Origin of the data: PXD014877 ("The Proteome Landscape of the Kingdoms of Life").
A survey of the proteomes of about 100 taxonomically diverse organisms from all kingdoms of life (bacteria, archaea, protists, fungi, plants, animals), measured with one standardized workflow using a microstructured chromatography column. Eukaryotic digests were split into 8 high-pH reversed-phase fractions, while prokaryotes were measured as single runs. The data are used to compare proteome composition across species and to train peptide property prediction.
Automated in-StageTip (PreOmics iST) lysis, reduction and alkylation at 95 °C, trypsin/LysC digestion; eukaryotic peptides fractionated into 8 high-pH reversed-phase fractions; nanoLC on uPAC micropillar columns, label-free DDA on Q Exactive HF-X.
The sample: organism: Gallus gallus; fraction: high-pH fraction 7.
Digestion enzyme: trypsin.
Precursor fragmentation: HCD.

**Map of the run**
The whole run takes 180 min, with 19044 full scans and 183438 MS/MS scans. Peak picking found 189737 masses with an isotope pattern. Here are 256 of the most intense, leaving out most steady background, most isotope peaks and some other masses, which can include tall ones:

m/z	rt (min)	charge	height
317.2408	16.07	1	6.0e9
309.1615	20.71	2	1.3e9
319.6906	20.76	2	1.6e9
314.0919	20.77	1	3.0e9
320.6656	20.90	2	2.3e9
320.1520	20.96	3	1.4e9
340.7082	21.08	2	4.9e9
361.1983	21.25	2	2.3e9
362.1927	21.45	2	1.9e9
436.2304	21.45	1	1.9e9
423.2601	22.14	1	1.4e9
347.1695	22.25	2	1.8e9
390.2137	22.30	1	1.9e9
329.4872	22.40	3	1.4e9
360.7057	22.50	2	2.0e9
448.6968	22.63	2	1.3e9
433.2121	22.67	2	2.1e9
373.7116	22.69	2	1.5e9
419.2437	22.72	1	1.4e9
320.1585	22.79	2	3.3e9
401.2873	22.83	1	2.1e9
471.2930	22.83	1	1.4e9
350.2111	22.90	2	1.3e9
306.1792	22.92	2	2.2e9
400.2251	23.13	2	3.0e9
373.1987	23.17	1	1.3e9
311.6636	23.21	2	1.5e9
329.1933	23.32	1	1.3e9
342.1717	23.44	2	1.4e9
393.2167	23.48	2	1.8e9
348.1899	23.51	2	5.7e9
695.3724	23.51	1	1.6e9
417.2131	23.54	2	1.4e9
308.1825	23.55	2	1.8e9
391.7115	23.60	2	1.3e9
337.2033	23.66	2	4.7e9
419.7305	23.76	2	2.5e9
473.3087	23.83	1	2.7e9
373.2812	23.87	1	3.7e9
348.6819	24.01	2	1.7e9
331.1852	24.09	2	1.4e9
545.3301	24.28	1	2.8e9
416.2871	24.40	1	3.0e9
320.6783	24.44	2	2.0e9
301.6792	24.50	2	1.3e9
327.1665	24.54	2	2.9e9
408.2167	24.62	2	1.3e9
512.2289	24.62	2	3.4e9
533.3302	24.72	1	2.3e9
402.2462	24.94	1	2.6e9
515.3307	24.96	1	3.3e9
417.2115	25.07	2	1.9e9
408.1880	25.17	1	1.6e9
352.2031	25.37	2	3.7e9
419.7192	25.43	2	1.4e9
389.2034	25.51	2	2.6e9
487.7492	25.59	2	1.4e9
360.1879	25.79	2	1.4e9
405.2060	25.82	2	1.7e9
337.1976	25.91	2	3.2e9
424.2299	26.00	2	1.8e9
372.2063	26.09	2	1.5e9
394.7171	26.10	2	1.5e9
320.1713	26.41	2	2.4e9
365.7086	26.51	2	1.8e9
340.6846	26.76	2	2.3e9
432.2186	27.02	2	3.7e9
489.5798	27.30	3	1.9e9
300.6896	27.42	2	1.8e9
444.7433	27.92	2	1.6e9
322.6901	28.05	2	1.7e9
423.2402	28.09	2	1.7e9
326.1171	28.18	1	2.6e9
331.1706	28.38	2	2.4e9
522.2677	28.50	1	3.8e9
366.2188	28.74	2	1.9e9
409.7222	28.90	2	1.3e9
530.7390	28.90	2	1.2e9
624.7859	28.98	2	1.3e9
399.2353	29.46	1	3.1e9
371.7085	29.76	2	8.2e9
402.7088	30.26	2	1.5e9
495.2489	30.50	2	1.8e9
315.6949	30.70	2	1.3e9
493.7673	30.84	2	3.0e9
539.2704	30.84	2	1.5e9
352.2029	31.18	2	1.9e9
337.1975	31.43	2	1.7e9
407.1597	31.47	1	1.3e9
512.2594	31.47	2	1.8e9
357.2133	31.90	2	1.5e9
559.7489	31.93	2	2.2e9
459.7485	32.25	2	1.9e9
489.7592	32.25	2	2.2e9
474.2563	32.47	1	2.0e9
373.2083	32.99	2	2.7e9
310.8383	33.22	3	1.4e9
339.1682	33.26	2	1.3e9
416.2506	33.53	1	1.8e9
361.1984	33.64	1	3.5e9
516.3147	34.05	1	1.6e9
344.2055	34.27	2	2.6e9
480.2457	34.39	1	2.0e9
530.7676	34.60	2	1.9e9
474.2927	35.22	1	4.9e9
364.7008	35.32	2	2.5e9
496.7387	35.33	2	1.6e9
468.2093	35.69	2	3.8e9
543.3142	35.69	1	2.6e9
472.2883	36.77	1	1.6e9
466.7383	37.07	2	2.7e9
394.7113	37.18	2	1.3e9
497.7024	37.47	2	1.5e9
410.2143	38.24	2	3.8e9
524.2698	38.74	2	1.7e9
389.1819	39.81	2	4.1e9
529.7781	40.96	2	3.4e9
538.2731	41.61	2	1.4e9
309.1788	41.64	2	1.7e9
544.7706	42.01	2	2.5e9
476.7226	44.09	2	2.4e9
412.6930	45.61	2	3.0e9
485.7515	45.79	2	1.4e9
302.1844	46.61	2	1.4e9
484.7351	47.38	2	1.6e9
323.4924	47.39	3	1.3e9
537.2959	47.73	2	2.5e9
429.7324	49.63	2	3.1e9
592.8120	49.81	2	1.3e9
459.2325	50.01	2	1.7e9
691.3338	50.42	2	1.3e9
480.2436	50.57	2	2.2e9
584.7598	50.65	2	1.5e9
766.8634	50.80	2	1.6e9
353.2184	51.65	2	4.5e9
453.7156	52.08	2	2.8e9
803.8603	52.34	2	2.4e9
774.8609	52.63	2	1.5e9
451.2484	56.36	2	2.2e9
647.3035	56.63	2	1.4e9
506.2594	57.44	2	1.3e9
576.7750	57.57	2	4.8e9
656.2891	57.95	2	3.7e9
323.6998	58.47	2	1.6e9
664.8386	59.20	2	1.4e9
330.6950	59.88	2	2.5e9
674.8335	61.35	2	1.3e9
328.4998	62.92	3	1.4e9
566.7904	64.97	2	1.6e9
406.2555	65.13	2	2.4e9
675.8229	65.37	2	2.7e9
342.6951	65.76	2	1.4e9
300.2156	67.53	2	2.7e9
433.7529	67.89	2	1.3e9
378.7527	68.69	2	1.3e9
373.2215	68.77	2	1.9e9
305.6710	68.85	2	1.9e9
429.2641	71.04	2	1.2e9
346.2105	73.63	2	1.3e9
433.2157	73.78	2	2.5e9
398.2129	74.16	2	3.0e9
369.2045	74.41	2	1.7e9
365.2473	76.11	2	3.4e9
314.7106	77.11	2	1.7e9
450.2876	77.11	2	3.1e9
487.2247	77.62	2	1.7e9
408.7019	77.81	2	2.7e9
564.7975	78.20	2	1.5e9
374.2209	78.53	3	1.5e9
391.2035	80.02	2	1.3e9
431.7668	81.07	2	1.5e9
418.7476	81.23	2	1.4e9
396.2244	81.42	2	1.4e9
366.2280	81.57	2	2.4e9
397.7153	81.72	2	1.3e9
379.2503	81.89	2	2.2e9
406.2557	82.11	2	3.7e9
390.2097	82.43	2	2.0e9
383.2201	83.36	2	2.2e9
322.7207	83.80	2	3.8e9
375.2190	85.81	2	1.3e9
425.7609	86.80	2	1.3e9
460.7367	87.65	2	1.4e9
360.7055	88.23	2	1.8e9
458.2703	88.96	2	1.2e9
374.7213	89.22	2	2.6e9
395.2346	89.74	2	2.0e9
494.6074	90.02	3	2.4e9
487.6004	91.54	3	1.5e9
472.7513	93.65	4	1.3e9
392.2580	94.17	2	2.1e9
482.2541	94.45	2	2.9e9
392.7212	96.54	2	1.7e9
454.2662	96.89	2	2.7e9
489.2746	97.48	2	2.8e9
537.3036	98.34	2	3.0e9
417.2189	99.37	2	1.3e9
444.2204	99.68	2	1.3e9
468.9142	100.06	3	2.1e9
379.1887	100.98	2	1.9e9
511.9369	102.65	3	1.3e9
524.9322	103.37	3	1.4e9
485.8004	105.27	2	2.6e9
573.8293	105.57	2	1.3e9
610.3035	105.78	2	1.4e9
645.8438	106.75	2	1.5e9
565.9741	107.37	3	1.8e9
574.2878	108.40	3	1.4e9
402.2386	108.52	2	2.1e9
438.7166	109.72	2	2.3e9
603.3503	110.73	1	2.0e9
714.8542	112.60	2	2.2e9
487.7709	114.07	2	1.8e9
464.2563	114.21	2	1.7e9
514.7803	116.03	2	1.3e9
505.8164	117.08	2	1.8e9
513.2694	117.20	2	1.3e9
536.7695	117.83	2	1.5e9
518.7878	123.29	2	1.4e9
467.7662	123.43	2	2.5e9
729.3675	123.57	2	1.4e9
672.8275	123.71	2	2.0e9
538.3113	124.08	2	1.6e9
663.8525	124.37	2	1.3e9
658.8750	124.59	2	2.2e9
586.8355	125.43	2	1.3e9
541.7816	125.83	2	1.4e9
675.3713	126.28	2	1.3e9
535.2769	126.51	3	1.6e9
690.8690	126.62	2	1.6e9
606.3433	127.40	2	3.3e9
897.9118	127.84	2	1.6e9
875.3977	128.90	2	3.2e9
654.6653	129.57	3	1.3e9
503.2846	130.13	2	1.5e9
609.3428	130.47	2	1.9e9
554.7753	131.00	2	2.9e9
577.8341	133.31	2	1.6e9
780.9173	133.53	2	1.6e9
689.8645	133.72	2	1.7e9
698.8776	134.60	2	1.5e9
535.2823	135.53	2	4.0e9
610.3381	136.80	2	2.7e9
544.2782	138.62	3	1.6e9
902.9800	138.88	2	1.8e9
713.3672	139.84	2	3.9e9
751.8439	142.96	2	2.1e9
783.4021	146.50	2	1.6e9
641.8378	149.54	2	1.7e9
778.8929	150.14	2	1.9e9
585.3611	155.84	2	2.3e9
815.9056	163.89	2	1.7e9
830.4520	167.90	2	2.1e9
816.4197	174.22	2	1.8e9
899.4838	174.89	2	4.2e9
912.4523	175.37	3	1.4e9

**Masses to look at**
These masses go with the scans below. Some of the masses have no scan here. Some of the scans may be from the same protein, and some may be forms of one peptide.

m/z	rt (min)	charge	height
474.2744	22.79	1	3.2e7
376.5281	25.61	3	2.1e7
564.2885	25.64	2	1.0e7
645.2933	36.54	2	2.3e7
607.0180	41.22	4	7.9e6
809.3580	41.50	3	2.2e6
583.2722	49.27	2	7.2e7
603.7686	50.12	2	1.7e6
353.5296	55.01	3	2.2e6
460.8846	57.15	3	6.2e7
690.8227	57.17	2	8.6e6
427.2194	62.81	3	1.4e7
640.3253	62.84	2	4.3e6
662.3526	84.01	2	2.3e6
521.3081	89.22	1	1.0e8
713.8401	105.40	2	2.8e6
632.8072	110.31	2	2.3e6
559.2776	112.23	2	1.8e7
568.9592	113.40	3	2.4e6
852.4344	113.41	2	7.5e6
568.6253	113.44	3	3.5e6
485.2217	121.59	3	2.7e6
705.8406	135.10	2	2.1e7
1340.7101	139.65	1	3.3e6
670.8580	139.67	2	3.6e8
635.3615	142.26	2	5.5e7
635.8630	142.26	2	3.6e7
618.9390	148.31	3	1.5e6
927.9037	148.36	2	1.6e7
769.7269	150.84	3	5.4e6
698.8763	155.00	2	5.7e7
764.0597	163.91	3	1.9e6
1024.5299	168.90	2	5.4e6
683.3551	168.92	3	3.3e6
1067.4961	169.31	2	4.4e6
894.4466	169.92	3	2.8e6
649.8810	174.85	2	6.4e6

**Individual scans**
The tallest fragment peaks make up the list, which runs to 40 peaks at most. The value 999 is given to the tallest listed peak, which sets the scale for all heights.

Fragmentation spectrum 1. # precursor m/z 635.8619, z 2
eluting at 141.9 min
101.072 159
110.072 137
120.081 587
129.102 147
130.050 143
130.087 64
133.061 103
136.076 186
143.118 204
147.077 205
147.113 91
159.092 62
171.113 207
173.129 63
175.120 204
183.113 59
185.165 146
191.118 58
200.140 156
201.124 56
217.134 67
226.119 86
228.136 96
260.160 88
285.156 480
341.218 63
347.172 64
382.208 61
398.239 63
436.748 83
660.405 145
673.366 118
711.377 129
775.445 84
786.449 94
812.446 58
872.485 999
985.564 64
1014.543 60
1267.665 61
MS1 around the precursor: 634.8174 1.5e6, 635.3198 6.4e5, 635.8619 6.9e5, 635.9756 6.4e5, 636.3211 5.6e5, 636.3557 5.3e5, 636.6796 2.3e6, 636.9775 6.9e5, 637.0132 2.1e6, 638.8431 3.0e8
Matches:
#1 GLNLPDATLSIR via the M+1 peak | secure
What each peak is:
a2	143.12
b2	171.11
internal LS-CO	173.13
y1	175.12
internal LS-H2O	183.11
internal LN-CO	200.14
internal LS	201.12
internal LN	228.14
b3	285.16
internal LNL	341.22
b4	398.24
y8++	436.75
y6	660.41
y7	775.45
y8	872.49
y9	985.56

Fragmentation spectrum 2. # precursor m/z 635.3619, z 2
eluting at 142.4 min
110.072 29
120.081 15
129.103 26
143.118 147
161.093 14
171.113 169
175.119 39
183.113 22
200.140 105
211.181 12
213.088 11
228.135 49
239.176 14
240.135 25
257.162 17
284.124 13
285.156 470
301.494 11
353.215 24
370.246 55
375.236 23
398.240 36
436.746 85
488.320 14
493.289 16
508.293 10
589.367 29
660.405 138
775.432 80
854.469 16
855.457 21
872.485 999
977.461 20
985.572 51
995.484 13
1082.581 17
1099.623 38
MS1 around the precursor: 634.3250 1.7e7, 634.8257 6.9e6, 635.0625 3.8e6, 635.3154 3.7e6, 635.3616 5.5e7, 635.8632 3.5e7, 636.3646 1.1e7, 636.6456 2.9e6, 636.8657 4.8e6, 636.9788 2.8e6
Matches:
#1 GLNLPDATLSIR | secure
What each peak is:
a2	143.12
b2	171.11
y1	175.12
internal LN-CO	200.14
internal PD	213.09
internal LN	228.14
a3	257.16
internal PDA	284.12
b3	285.16
a4	370.25
y3	375.24
b4	398.24
y8++	436.75
y4	488.32
y9++	493.29
y5	589.37
y6	660.41
y7	775.43
y8-H2O	854.47
y8-NH3	855.46
y8	872.49
y9	985.57
y10-NH3	1082.58
y10	1099.62

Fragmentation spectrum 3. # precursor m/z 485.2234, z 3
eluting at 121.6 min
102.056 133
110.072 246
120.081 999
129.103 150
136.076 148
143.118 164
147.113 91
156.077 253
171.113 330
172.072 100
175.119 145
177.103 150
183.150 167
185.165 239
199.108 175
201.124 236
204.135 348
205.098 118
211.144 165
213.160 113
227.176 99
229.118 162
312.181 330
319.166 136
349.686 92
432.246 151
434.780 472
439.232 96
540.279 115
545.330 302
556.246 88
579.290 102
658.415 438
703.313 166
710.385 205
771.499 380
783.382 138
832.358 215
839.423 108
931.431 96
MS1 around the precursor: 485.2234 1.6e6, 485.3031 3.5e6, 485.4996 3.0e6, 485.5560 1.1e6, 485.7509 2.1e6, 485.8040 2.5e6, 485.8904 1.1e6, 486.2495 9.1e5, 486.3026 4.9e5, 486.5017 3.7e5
Matches:
#1 NGFGFVEFEDHR | secure
What each peak is:
imm E	102.06
imm H	110.07
imm F	120.08
b2	172.07
y1	175.12
y3-H2O++	205.10
y2	312.18
y4	556.25
y5	703.31
y6	832.36
y7	931.43

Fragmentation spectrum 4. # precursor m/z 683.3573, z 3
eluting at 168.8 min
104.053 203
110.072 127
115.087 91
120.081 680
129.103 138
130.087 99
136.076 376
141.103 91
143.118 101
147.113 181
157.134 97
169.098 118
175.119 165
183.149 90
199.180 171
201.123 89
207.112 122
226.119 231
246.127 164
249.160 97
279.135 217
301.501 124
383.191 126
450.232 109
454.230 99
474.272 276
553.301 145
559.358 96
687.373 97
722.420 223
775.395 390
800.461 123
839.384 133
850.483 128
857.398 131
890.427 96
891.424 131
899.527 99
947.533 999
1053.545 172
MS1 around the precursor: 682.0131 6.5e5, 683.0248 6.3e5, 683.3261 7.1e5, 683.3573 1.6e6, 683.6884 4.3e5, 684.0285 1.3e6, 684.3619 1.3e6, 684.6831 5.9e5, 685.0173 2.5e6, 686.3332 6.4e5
Matches:
#1 QIDGLDQSMLPQYSAIIR | probable
What each peak is:
imm M	104.05
imm Y	136.08
y1	175.12
y8++	474.27
y5	559.36
y6	722.42
b8-H2O	839.38
y7	850.48
b8	857.40
y8	947.53

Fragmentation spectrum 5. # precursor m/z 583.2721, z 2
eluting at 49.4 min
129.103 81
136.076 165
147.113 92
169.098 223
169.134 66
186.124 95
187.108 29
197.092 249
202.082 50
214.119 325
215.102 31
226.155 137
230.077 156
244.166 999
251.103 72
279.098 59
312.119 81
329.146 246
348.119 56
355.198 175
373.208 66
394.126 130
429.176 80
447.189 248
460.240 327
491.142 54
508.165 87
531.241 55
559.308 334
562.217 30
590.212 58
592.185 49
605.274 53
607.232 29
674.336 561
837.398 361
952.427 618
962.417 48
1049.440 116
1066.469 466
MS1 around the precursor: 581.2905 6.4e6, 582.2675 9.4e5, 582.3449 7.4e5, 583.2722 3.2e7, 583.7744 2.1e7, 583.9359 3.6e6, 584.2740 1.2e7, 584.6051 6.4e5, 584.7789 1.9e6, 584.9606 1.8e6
Matches:
#1 VNDYDVSEPK | secure
What each peak is:
y1-H2O	129.10
imm Y	136.08
y1	147.11
internal VS-H2O	169.10
a2	186.12
internal VS	187.11
b2-NH3	197.09
internal ND-CO	202.08
b2	214.12
internal DV	215.10
y2-H2O	226.16
internal ND	230.08
y2	244.17
internal DY-CO	251.10
internal DY	279.10
b3-NH3	312.12
b3	329.15
y3-H2O	355.20
y3	373.21
internal DYD	394.13
y4	460.24
internal NDYD	508.17
y5	559.31
b5-NH3	590.21
b5	607.23
y6	674.34
y7	837.40
y8	952.43
y9-NH3	1049.44
y9	1066.47

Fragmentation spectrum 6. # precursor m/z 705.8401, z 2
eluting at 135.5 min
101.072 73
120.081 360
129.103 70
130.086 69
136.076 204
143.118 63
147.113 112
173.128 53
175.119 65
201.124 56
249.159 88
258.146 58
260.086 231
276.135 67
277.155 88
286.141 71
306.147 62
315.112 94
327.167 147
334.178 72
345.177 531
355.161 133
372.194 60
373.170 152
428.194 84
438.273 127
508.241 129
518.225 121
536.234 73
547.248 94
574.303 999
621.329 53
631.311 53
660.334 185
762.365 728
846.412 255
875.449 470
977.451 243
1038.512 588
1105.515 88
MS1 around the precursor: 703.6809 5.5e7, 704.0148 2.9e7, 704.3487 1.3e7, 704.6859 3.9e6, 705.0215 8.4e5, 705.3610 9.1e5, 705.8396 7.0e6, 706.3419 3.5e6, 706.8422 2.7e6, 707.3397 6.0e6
Matches:
#1 SN(deam)GIYLGMPGC(cam)LK | secure
What each peak is:
y1-H2O	129.10
y1-NH3	130.09
imm Y	136.08
y1	147.11
internal IY-CO	249.16
b3	260.09
internal IY	277.16
internal N(deam)GI	286.14
internal PGC(cam)	315.11
internal GIY	334.18
a4	345.18
b4-H2O	355.16
b4	373.17
internal PGC(cam)L	428.19
a5	508.24
b5-H2O	518.23
b5	536.23
y5	574.30
b6-H2O	631.31
y7	762.37
y8	875.45
y9	1038.51

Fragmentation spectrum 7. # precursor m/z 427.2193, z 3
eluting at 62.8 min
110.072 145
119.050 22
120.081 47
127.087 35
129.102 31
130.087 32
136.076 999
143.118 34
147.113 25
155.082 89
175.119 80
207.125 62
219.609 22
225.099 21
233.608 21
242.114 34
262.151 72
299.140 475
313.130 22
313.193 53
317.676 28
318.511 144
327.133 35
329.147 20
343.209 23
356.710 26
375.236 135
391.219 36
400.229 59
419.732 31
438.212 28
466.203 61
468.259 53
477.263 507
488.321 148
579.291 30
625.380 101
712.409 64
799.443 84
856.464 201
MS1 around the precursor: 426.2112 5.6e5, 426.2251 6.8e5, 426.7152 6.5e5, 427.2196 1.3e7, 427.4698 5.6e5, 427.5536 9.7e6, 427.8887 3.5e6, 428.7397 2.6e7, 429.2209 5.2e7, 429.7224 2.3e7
Matches:
#1 YYPGSSHLISR | secure
What each peak is:
imm H	110.07
internal PG-CO	127.09
imm Y	136.08
internal PG	155.08
y1	175.12
internal SH	225.10
internal PGS	242.11
y2	262.15
a2	299.14
y5++	313.19
y9+++	318.51
b2	327.13
internal PGSS	329.15
y6++	356.71
y3	375.24
y7-H2O++	391.22
y7++	400.23
y8-H2O++	419.73
internal PGSSH	466.20
y9-H2O++	468.26
y9++	477.26
y4	488.32
internal PGSSHL	579.29
y5	625.38
y6	712.41
y7	799.44
y8	856.46

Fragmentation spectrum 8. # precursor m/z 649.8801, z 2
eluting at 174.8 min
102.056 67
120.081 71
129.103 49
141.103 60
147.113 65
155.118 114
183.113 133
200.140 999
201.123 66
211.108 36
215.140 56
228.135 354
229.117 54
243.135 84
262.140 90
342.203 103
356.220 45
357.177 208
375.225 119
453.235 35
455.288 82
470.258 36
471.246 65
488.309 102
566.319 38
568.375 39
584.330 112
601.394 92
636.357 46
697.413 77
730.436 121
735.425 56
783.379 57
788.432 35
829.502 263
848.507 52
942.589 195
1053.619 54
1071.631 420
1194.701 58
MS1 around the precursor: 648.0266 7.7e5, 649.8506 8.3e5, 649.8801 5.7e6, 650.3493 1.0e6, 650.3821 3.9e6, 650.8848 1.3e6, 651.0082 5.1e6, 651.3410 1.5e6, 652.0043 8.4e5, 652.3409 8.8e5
Matches:
#1 NIEIVELLLDK | secure
What each peak is:
imm E	102.06
y1-H2O	129.10
y1	147.11
a2	200.14
internal VE-CO	201.12
b2-NH3	211.11
internal IE-CO	215.14
b2	228.14
internal VE	229.12
internal IE	243.14
y2	262.14
internal EIV	342.20
internal IEI	356.22
b3	357.18
y3	375.23
b4-NH3	453.24
internal IEIV	455.29
b4	470.26
internal EIVE	471.25
y4	488.31
y5	601.39
y6	730.44
y7	829.50
y8	942.59
y9-H2O	1053.62
y9	1071.63

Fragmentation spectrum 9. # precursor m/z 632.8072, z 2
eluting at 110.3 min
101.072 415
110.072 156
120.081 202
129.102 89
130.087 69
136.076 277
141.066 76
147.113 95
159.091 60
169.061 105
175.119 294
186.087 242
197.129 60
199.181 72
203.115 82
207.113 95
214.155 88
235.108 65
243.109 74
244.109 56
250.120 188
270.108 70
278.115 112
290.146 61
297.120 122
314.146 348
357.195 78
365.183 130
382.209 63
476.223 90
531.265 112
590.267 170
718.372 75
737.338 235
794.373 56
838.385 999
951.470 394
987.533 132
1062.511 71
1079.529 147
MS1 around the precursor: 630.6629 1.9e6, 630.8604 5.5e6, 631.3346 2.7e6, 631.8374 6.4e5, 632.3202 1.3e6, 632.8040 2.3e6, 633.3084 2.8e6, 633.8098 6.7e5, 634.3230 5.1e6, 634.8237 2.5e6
Matches:
#1 ANQITFNWDR | secure
What each peak is:
imm Q	101.07
imm F	120.08
imm W	159.09
b2-NH3	169.06
y1	175.12
b2	186.09
internal NQ	243.11
y2	290.15
b3-NH3	297.12
b3	314.15
y3	476.22
y8-H2O++	531.27
y4	590.27
y5	737.34
y6	838.39
y7	951.47
y8	1079.53

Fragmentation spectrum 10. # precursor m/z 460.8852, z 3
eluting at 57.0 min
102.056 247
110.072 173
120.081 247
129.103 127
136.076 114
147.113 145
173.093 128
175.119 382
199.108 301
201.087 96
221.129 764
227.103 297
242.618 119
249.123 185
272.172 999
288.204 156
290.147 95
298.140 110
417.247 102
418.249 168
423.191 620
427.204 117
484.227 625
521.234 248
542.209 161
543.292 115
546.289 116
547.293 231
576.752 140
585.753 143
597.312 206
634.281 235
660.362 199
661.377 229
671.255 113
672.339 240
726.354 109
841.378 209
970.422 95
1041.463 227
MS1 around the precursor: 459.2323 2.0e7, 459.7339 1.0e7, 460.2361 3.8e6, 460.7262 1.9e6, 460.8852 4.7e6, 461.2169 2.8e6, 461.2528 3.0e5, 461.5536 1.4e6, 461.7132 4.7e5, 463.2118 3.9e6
Matches:
#1 IPEAEDELGHDR | secure
What each peak is:
imm E	102.06
imm H	110.07
y1	175.12
y4++	242.62
y2	290.15
internal PEA	298.14
y11+++	423.19
y3	427.20
y4	484.23
y9++	521.23
internal PEAED	542.21
y10-H2O++	576.75
y10++	585.75
y5	597.31
y11++	634.28
internal PEAEDE	671.26
y6	726.35
y7	841.38
y8	970.42
y9	1041.46

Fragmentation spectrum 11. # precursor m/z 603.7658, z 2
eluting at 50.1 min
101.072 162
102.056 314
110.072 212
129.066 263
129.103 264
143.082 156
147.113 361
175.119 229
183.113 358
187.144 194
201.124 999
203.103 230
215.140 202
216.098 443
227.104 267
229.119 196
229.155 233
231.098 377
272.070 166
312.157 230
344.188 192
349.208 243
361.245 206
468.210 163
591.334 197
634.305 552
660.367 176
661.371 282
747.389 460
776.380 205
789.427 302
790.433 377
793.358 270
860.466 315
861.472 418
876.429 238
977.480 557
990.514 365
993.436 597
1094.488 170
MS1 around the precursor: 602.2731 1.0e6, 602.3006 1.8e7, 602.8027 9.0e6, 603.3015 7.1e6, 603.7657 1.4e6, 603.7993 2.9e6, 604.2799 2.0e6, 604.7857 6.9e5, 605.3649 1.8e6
Matches:
#1 (pyro)-QC(cam)QDTEITTK | uncertain
What each peak is:
imm Q	101.07
imm E	102.06
y1-H2O	129.10
y1	147.11
b2	272.07
y3	349.21
y5	591.33

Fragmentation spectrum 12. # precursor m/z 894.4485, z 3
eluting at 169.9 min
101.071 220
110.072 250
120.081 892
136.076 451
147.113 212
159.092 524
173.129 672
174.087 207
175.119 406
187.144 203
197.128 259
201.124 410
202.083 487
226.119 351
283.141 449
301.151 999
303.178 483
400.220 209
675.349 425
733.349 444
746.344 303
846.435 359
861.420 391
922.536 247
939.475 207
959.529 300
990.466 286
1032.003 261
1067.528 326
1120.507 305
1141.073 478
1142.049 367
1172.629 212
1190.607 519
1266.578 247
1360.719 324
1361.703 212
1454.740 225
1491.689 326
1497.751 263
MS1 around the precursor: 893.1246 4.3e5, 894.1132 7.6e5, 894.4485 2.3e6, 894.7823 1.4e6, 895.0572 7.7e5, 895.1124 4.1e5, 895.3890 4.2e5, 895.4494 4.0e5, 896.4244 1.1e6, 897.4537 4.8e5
Matches:
#1 NSVVFAYESSVHSTNVLLSLDDQR via the M+1 peak | secure
What each peak is:
imm Q	101.07
imm H	110.07
imm F	120.08
imm Y	136.08
internal LS-CO	173.13
a2	174.09
y1	175.12
internal LS	201.12
b2	202.08
b3-H2O	283.14
b3	301.15
y2	303.18
b4	400.22
y6	733.35
b14-NH3++	746.34
y7	846.44
b16++	861.42
y8	959.53
y18++	1032.00
y19++	1067.53
y20++	1141.07
y10	1172.63
y21++	1190.61
y12	1360.72
b14-NH3	1491.69

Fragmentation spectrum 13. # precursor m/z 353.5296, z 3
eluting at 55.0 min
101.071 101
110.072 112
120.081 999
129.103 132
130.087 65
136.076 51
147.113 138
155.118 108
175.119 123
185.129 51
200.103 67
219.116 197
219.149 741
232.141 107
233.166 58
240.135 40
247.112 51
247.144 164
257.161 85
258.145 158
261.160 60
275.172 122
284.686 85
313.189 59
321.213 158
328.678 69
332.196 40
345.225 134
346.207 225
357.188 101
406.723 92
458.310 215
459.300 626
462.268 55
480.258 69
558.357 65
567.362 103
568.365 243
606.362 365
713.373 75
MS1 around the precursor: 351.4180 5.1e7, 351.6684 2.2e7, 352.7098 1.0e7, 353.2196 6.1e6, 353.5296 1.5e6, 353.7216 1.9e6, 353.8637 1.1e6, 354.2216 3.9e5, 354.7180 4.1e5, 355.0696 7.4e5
Matches:
#1 VFVGH(cam)LSSR | favoured
What each peak is:
imm H	110.07
imm F	120.08
y1	175.12
a2	219.15
b2	247.14
y5++	328.68
y6++	357.19
y7++	406.72
y4	462.27
y8++	480.26
y6	713.37

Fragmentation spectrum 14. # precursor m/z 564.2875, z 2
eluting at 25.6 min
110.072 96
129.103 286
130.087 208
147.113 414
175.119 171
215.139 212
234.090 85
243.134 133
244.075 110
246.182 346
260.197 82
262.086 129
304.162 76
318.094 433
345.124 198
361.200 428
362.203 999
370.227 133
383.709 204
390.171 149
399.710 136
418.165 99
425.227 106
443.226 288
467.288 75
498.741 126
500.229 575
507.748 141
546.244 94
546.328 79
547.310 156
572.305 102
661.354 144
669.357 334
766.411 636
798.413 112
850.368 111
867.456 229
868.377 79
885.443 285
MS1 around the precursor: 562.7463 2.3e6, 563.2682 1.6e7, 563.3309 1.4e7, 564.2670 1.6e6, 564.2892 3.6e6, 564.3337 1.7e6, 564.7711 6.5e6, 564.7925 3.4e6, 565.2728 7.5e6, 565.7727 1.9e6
Matches:
#1 IESHDNATLK | secure
What each peak is:
imm H	110.07
y1-H2O	129.10
y1-NH3	130.09
y1	147.11
a2	215.14
b2	243.13
y2	260.20
y7++	399.71
y8++	443.23
y9-H2O++	498.74
y9++	507.75
y5	546.33
y6	661.35
y7	798.41
b8-H2O	850.37
b8	868.38
y8	885.44
Another precursor seems to contribute: C(cam)TTPPPSSGPK (2+), giving b2 262.09, y6 572.31, y7 669.36, y8 766.41, y9 867.46

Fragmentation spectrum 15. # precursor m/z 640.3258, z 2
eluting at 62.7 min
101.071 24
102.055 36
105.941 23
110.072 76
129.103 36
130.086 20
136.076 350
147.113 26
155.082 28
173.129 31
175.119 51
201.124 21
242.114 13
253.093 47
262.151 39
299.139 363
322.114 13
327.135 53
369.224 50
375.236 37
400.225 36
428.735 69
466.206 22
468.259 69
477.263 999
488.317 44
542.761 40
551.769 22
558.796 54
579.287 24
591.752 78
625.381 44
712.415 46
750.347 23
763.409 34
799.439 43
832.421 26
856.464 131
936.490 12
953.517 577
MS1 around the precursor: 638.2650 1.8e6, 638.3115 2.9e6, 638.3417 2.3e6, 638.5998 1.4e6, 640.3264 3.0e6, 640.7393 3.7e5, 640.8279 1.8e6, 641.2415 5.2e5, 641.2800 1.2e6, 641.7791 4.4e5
Same neutral mass as scan 7, at another charge and at about the same time. The peaks in common include scan 7's y3, y4, y5, y6, y7, y7++, y8 and y9++.
Matches:
#1 YYPGSSHLISR | secure
What each peak is:
imm H	110.07
imm Y	136.08
internal PG	155.08
internal IS-CO	173.13
y1	175.12
internal IS	201.12
internal PGS	242.11
y2	262.15
a2	299.14
b2	327.14
y3	375.24
y7++	400.23
y8++	428.74
internal PGSSH	466.21
y9-H2O++	468.26
y9++	477.26
y4	488.32
y10++	558.80
internal PGSSHL	579.29
y5	625.38
y6	712.42
y7	799.44
y8	856.46
y9-NH3	936.49
y9	953.52

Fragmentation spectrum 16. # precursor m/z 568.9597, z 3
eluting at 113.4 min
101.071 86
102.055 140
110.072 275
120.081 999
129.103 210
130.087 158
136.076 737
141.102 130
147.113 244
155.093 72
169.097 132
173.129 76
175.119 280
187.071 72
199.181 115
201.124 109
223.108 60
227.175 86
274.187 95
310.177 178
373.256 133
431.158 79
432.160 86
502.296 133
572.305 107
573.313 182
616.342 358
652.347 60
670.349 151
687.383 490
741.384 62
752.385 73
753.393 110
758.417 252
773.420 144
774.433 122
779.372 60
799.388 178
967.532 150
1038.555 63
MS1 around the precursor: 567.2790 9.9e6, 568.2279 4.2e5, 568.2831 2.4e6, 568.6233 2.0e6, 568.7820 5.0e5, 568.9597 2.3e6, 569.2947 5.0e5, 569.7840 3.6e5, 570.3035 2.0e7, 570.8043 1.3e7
Matches:
#1 ILEQGEEFAANEVVR via the M+1 peak | secure
What each peak is:
imm Q	101.07
imm E	102.06
imm F	120.08
y1	175.12
internal GE	187.07
a2	199.18
b2	227.18
y2	274.19
y3	373.26
y4	502.30
y5	616.34
b6	670.35
y6	687.38
y7-NH3	741.38
y7	758.42
b7	799.39

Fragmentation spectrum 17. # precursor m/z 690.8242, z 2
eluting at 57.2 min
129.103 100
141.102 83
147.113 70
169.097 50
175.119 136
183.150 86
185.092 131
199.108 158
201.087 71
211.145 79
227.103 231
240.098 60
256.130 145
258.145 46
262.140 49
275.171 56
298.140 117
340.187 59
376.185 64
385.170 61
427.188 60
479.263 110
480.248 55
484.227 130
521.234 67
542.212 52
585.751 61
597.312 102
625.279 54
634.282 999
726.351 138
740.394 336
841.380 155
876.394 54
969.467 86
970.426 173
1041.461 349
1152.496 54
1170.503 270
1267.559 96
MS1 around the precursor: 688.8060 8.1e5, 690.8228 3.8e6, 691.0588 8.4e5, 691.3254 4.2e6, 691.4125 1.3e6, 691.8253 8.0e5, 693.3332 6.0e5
The same neutral mass as scan 10, at another charge and at about the same time. Recurring here: scan 10's y5, y6, y7, y8, y9, y9++, y10++ and y11++.
Matches:
#1 IPEAEDELGHDR | secure
What each peak is:
y1	175.12
a2	183.15
internal PE-CO	199.11
internal EA	201.09
b2	211.15
internal PE	227.10
internal PEA	298.14
b3	340.19
y4	484.23
y9++	521.23
internal PEAED	542.21
y10++	585.75
y5	597.31
y11-H2O++	625.28
y11++	634.28
y6	726.35
y7	841.38
y8	970.43
y9	1041.46
y10-H2O	1152.50
y10	1170.50
y11	1267.56

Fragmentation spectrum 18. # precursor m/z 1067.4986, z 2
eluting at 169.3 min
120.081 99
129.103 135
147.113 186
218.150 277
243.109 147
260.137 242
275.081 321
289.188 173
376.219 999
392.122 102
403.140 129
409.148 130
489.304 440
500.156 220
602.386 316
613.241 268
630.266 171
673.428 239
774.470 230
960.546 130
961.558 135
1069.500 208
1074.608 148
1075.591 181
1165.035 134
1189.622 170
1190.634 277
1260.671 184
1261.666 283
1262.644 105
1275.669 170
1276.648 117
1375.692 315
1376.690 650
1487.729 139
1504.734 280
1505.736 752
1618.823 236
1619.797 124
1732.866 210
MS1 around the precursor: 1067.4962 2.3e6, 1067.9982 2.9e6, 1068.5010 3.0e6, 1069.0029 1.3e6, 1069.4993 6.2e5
Matches:
#1 GANC(cam)NLEDADNWTALISAAK | secure
What each peak is:
y1-H2O	129.10
y1	147.11
y2	218.15
b3	243.11
internal NC(cam)	275.08
y3	289.19
y4	376.22
b4	403.14
y5	489.30
b5-NH3	500.16
y6	602.39
b6-NH3	613.24
b6	630.27
y7	673.43
y8	774.47
y9	960.55
y9 13C	961.56
y10	1074.61
y11	1189.62
y12	1260.67
y12 13C	1261.67
y13	1375.69
y14-NH3	1487.73
y14	1504.73

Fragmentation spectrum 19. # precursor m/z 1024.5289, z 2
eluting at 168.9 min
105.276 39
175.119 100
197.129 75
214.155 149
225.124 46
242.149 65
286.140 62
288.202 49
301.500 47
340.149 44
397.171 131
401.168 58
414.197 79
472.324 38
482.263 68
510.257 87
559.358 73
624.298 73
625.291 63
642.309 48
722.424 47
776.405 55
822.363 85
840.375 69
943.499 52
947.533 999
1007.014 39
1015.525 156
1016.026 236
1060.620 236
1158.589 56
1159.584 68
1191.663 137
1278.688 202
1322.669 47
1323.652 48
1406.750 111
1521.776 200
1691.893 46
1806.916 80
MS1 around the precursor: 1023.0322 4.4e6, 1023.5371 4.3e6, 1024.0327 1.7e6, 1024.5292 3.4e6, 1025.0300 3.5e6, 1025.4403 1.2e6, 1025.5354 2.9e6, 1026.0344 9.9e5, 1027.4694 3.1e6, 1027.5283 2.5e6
The same neutral mass as scan 4, at another charge and at about the same time. Recurring here: scan 4's y1, y5, y6 and y8.
Matches:
#1 QIDGLDQSMLPQYSAIIR | secure
What each peak is:
y1	175.12
a2	214.16
b2-NH3	225.12
b2	242.15
internal IDG	286.14
y2	288.20
b3-NH3	340.15
b4-NH3	397.17
internal DGLD	401.17
b4	414.20
y4	472.32
b5-NH3	510.26
y5	559.36
b6-H2O	624.30
b6-NH3	625.29
b6	642.31
y6	722.42
b8-NH3	840.38
y8	947.53
precursor-H2O++	1015.53
precursor-NH3++	1016.03
y9	1060.62
y10	1191.66
y11	1278.69
y12	1406.75
y13	1521.78
y15	1691.89
y16	1806.92

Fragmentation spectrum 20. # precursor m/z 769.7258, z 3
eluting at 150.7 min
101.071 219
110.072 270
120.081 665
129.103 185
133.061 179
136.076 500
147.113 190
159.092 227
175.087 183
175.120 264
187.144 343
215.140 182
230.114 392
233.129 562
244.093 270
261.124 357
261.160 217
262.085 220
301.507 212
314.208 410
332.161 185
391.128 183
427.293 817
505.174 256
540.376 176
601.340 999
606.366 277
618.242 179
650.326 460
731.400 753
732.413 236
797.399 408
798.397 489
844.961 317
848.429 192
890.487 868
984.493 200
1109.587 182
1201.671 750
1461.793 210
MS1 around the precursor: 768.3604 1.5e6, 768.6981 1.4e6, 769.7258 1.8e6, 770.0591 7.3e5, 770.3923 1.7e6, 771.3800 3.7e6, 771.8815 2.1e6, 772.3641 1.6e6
Matches:
#1 DQM(ox)NIGGLPYPTLPLHEAPAR via the M+1 peak | probable
What each peak is:
imm Q	101.07
imm H	110.07
imm Y	136.08
y1	175.12
internal TL-CO	187.14
internal TL	215.14
internal PY-CO	233.13
b2	244.09
internal PY	261.12
internal M(ox)N	262.09
y6-NH3++	332.16
b3	391.13
b4	505.17
y11++	601.34
y13++	731.40
y16++	844.96
y8	890.49
y11	1201.67
y13	1461.79

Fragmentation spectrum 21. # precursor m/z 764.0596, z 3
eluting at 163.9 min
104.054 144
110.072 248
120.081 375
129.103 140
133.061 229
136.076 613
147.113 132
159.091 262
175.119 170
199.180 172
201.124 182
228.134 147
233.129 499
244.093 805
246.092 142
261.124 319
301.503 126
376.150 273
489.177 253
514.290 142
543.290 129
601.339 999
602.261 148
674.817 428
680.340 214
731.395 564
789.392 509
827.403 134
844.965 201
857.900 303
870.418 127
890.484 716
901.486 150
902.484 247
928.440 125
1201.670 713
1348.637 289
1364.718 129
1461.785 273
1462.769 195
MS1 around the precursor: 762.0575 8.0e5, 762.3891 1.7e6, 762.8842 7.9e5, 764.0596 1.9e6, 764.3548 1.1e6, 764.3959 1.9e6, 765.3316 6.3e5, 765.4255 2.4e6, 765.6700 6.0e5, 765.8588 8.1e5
Matches:
#1 DQMNIGGLPYPTLPLHEAPAR | secure
What each peak is:
imm M	104.05
imm H	110.07
imm Y	136.08
y1	175.12
internal NI	228.13
internal PY-CO	233.13
b2	244.09
internal MN	246.09
internal PY	261.12
b4	489.18
y5	543.29
y11++	601.34
b5	602.26
y6	680.34
y13++	731.40
y16++	844.97
y8	890.48
y11	1201.67
y13	1461.79

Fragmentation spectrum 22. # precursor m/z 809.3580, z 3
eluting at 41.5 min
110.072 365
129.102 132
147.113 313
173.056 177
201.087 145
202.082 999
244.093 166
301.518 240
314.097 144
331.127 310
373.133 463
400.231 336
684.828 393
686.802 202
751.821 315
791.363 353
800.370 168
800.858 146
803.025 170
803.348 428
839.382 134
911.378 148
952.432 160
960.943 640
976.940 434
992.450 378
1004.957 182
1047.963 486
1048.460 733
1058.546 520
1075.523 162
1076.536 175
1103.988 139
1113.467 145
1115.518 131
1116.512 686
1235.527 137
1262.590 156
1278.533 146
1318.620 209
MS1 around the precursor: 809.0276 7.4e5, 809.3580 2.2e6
Matches:
#1 SNESSPNHSLHNEGTDDSQLEK via the M+1 peak | probable
What each peak is:
imm H	110.07
y1-H2O	129.10
y1	147.11
b2	202.08
internal NE	244.09
b3-NH3	314.10
b3	331.13
y12++	686.80
precursor-H2O+++	803.03
precursor-NH3+++	803.35
b17++	911.38
y17-NH3++	952.43
y17++	960.94
y9	992.45
y19++	1047.96
y19++ 13C	1048.46
y20-NH3++	1103.99
y11	1235.53

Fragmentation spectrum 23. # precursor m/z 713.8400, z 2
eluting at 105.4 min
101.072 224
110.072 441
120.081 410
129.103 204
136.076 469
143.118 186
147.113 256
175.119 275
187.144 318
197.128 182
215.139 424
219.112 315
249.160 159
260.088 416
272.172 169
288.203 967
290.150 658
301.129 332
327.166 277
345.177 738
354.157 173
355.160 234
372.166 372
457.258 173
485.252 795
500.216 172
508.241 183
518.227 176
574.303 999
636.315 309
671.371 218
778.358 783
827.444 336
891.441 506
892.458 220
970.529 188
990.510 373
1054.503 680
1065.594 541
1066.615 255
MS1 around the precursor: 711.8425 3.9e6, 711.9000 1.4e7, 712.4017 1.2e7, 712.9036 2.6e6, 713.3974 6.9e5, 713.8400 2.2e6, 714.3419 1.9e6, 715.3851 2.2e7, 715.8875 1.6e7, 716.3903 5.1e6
Against scan 6, this peptide measures about 16.00 Da heavier. Shared peaks include scan 6's b3, y1 and y5. Shifted by that mass: scan 6's y7 to 778.36, y8 to 891.44, y9 to 1054.50.
Matches:
#1 SN(deam)GIYLGM(ox)PGC(cam)LK | secure
What each peak is:
y1-H2O	129.10
imm Y	136.08
y1	147.11
b3	260.09
b4-H2O	355.16
b5-H2O	518.23
y5	574.30
y7	778.36
y8-CH4SO	827.44
y8	891.44
y9-CH4SO	990.51
y9	1054.50

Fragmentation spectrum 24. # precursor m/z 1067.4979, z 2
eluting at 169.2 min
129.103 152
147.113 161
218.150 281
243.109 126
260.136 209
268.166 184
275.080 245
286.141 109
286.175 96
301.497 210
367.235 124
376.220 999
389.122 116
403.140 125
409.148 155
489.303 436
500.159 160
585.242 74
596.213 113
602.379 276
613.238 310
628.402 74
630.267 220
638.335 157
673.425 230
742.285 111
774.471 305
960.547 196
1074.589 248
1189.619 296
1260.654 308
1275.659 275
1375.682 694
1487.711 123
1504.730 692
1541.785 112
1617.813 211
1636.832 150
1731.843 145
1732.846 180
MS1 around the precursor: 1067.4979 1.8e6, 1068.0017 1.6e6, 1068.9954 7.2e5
Same precursor as scan 18 and at about the same time. Shared peaks include scan 18's y7, y8, y9, y10, y11, y12, y13 and y14.
Matches:
#1 GANC(cam)NLEDADNWTALISAAK | secure
What each peak is:
y1-H2O	129.10
y1	147.11
y2	218.15
b3	243.11
internal TAL-H2O	268.17
internal NC(cam)	275.08
internal TAL	286.18
y4	376.22
internal NC(cam)N	389.12
b4	403.14
y5	489.30
b5-NH3	500.16
b6-NH3	613.24
b6	630.27
y7	673.43
b7-NH3	742.29
y8	774.47
y9	960.55
y10	1074.59
y11	1189.62
y12	1260.65
y13	1375.68
y14-NH3	1487.71
y14	1504.73
y15	1617.81
y16	1731.84
y16 13C	1732.85

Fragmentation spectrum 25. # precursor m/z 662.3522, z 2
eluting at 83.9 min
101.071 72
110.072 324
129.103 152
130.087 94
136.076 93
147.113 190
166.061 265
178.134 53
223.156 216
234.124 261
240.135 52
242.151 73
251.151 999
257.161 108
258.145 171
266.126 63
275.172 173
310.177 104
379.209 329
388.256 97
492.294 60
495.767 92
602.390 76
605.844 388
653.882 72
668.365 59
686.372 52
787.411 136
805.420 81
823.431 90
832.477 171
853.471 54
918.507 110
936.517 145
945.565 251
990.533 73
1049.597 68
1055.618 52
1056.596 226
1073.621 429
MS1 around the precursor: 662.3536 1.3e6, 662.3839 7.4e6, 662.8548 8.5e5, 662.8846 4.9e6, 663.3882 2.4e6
Matches:
#1 GYIHETLTVYK | favoured
What each peak is:
imm H	110.07
y1-H2O	129.10
y1-NH3	130.09
imm Y	136.08
y1	147.11
y2	310.18
y8++	495.77
y7	853.47
y8	990.53

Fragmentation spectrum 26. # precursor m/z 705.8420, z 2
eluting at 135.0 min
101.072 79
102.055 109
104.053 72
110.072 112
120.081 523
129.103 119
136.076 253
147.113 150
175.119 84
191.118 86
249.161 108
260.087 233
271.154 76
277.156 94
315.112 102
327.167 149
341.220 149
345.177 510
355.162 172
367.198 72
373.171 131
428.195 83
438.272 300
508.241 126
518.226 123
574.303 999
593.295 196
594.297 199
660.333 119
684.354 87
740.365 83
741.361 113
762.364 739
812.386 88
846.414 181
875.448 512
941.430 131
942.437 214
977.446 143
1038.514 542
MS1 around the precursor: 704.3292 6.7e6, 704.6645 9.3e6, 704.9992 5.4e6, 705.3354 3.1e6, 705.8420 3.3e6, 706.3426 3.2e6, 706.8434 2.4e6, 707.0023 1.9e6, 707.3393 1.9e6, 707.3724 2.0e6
Same precursor as scan 6. Recurring here: scan 6's b3, b4, y1, y5, y7, y8 and y9.
Matches:
#1 SN(deam)GIYLGMPGC(cam)LK | secure
What each peak is:
imm M	104.05
y1-H2O	129.10
imm Y	136.08
y1	147.11
internal IY-CO	249.16
b3	260.09
internal IY	277.16
internal PGC(cam)	315.11
a4	345.18
b4-H2O	355.16
b4	373.17
internal PGC(cam)L	428.20
b5-H2O	518.23
y5	574.30
y7	762.36
y8	875.45
y9	1038.51

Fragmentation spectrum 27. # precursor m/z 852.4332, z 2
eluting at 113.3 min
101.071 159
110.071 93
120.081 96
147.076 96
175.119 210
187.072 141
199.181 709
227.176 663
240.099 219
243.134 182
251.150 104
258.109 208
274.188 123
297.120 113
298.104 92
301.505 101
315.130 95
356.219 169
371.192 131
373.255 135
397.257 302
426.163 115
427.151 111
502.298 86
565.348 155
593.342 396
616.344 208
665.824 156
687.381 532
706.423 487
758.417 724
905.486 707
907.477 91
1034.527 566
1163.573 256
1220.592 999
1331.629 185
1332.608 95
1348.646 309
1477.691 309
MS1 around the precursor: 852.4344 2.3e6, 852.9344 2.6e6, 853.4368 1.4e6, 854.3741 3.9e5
Matches:
#1 ILEQGEEFAANEVVR | secure
What each peak is:
imm Q	101.07
imm F	120.08
y1	175.12
internal GE	187.07
a2	199.18
b2	227.18
internal EQ-H2O	240.10
internal LE	243.13
internal EQ	258.11
y2	274.19
internal EQG-H2O	297.12
internal EQG	315.13
b3	356.22
internal LEQ	371.19
y3	373.26
y4	502.30
y5	616.34
y12-H2O++	665.82
y6	687.38
y7	758.42
y8	905.49
y9	1034.53
y10	1163.57
y11	1220.59
b12	1331.63
y12	1348.65
y13	1477.69

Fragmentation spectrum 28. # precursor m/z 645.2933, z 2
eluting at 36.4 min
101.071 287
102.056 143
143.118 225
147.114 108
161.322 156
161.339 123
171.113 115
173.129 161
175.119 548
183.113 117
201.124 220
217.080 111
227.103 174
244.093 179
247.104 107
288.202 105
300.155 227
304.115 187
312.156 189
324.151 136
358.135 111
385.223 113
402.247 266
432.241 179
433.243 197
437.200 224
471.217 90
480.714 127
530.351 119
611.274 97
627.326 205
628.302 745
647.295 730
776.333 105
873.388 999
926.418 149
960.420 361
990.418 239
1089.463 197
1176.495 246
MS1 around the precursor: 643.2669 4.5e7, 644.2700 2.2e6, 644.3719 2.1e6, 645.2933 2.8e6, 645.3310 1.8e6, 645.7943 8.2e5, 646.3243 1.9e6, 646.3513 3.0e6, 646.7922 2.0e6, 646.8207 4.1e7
Matches:
#1 ISESPEPC(cam)SQR | secure
What each peak is:
imm Q	101.07
imm E	102.06
a2	173.13
y1	175.12
b2-H2O	183.11
b2	201.12
internal SE	217.08
internal PE	227.10
internal SES	304.12
b3-H2O	312.16
y5++	324.15
y7++	437.20
y8++	480.71
y5	647.30
y6	776.33
y7	873.39
y8	960.42
y9	1089.46
y10	1176.50

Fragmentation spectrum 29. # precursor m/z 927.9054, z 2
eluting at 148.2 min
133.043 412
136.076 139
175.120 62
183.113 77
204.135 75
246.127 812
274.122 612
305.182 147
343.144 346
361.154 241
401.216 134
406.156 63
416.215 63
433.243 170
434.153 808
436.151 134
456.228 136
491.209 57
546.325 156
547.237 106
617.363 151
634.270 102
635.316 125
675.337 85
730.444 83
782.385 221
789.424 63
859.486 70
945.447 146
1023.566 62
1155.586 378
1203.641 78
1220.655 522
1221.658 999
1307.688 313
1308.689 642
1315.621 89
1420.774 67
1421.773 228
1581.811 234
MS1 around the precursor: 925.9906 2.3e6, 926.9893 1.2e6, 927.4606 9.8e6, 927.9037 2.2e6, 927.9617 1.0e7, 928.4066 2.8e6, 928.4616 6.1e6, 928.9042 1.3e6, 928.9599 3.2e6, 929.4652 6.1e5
Matches:
#1 YSSSDC(cam)PLYFSFPER | probable
What each peak is:
imm C(cam)	133.04
imm Y	136.08
y1	175.12
y3	401.22
y5	635.32
y6	782.39
y7	945.45
y9	1155.59
y10	1315.62

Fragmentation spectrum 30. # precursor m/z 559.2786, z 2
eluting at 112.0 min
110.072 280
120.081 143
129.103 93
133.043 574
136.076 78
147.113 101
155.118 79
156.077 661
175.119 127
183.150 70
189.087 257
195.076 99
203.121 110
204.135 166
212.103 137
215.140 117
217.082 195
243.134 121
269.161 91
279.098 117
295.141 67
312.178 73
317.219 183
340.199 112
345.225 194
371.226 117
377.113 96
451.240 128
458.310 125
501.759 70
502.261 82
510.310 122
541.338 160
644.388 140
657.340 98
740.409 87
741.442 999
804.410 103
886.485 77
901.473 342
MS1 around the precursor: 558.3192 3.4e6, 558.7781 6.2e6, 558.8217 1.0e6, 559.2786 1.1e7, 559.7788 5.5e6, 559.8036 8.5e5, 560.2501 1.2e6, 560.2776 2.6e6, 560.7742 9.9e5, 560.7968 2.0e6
Matches:
#1 SEC(cam)PWLGIR | secure
What each peak is:
imm C(cam)	133.04
y1	175.12
a2	189.09
b2	217.08
y3	345.23
y6++	371.23
b3	377.11
y7++	451.24
y4	458.31
y5	644.39
y6	741.44
y7	901.47

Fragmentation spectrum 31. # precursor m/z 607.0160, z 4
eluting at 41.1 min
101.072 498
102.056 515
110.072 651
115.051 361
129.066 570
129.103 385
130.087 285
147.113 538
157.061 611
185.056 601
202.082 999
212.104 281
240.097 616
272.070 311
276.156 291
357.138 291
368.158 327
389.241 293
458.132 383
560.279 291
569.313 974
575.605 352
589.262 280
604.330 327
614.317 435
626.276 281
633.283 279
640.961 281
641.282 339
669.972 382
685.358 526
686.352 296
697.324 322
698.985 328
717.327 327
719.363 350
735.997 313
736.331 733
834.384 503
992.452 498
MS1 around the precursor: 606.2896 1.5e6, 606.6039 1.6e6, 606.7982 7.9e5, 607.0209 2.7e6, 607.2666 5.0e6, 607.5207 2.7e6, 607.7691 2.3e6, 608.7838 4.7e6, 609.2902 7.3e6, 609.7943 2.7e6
Matches:
#1 SNESSPNHSLHNEGTDDSQLEK | secure
What each peak is:
imm Q	101.07
imm E	102.06
imm H	110.07
y1-H2O	129.10
y1-NH3	130.09
y1	147.11
b2-NH3	185.06
b2	202.08
y2	276.16
y3	389.24
y5	604.33
y17+++	640.96
y18+++	669.97
y19+++	698.99
y6	719.36
y7	834.38
y9	992.45

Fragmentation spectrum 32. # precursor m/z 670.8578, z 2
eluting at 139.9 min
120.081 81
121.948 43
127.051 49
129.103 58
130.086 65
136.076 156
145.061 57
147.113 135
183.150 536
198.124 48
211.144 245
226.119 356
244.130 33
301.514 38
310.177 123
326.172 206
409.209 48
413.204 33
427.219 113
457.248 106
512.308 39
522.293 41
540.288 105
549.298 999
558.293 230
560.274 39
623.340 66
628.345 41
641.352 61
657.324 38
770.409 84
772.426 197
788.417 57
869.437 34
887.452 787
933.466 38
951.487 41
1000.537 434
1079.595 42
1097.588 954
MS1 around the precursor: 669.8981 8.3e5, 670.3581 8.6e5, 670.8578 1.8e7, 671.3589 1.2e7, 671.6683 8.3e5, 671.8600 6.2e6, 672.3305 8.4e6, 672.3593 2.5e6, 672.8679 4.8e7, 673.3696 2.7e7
Matches:
#1 GSVPLDTITFYK | secure
What each peak is:
imm F	120.08
b2-H2O	127.05
y1-H2O	129.10
y1-NH3	130.09
imm Y	136.08
b2	145.06
y1	147.11
internal PL-CO	183.15
internal PL	211.14
b3-H2O	226.12
b3	244.13
y2	310.18
internal PLD	326.17
internal PLDT	427.22
y3	457.25
y4-H2O	540.29
y9++	549.30
y4	558.29
internal PLDTIT	641.35
y6	772.43
y7-H2O	869.44
y7	887.45
y8	1000.54
y9	1097.59

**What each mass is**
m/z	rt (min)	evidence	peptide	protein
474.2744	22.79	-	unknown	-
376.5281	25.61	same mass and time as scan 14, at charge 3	IESHDNATLK	BACH1
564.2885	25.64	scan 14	IESHDNATLK	BACH1
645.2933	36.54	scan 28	ISESPEPC(cam)SQR	BACH1
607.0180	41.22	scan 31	SNESSPNHSLHNEGTDDSQLEK	KIDINS220
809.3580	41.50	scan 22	SNESSPNHSLHNEGTDDSQLEK via the M+1 peak	KIDINS220
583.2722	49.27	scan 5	VNDYDVSEPK	TOR1AIP1
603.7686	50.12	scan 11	(pyro)-QC(cam)QDTEITTK (only a guess)	CRBN, if the peptide is right
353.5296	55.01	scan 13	VFVGH(cam)LSSR (uncertain)	SRSF5A, if the peptide is right
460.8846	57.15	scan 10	IPEAEDELGHDR	CRBN
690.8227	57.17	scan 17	IPEAEDELGHDR	CRBN
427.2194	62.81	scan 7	YYPGSSHLISR	KIDINS220
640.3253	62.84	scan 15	YYPGSSHLISR	KIDINS220
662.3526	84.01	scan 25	GYIHETLTVYK (uncertain)	CRBN, if the peptide is right
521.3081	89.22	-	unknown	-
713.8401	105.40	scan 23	SN(deam)GIYLGM(ox)PGC(cam)LK	ERP29
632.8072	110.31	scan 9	ANQITFNWDR	KIDINS220
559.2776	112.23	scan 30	SEC(cam)PWLGIR	BACH1
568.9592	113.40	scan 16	ILEQGEEFAANEVVR via the M+1 peak	ERP29
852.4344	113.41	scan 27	ILEQGEEFAANEVVR	ERP29
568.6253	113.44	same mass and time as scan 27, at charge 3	ILEQGEEFAANEVVR	ERP29
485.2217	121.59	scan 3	NGFGFVEFEDHR	SRSF5A
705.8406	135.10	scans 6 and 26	SN(deam)GIYLGMPGC(cam)LK	ERP29
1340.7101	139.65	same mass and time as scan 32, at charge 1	GSVPLDTITFYK	ERP29
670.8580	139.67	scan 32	GSVPLDTITFYK	ERP29
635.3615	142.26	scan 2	GLNLPDATLSIR	TOR1AIP1
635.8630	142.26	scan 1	GLNLPDATLSIR via the M+1 peak	TOR1AIP1
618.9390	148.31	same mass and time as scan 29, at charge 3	YSSSDC(cam)PLYFSFPER	BACH1
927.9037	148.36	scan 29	YSSSDC(cam)PLYFSFPER	BACH1
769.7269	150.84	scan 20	DQM(ox)NIGGLPYPTLPLHEAPAR via the M+1 peak	KIDINS220
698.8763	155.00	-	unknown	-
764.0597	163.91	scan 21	DQMNIGGLPYPTLPLHEAPAR	KIDINS220
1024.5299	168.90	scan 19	QIDGLDQSMLPQYSAIIR	KIDINS220
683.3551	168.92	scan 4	QIDGLDQSMLPQYSAIIR	KIDINS220
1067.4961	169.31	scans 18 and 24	GANC(cam)NLEDADNWTALISAAK	KIDINS220
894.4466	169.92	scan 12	NSVVFAYESSVHSTNVLLSLDDQR via the M+1 peak	BACH1
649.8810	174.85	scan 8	NIEIVELLLDK	KIDINS220

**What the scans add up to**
- Scans 1, 2 and 5: 2 peptides of Torsin-1A-interacting protein 1 (TOR1AIP1, A0A8V0YFE8). These scans cover residues 78-87 and 172-183 of its 406 residues.
- Scans 4, 7, 8, 9, 15, 18, 19, 20, 21, 22, 24 and 31: 7 peptides of Kinase D interacting substrate 220 (KIDINS220, A0A8V0XI80). These scans cover residues 61-80, 348-358, 956-965, 1071-1091, 1152-1162, 1237-1254 and 1613-1634 of its 1794 residues.
- Scans 6, 16, 23, 26, 27 and 32: 3 peptides of Endoplasmic reticulum resident protein 29 (ERP29, P81628). These scans cover residues 28-39, 138-150 and 200-214 of its 228 residues.
- Scans 12, 14, 28, 29 and 30: 5 peptides of BTB domain and CNC homolog 1 (BACH1, A0A8V0YE10). These scans cover residues 7-30, 379-388, 452-471 and 661-675 of its 765 residues.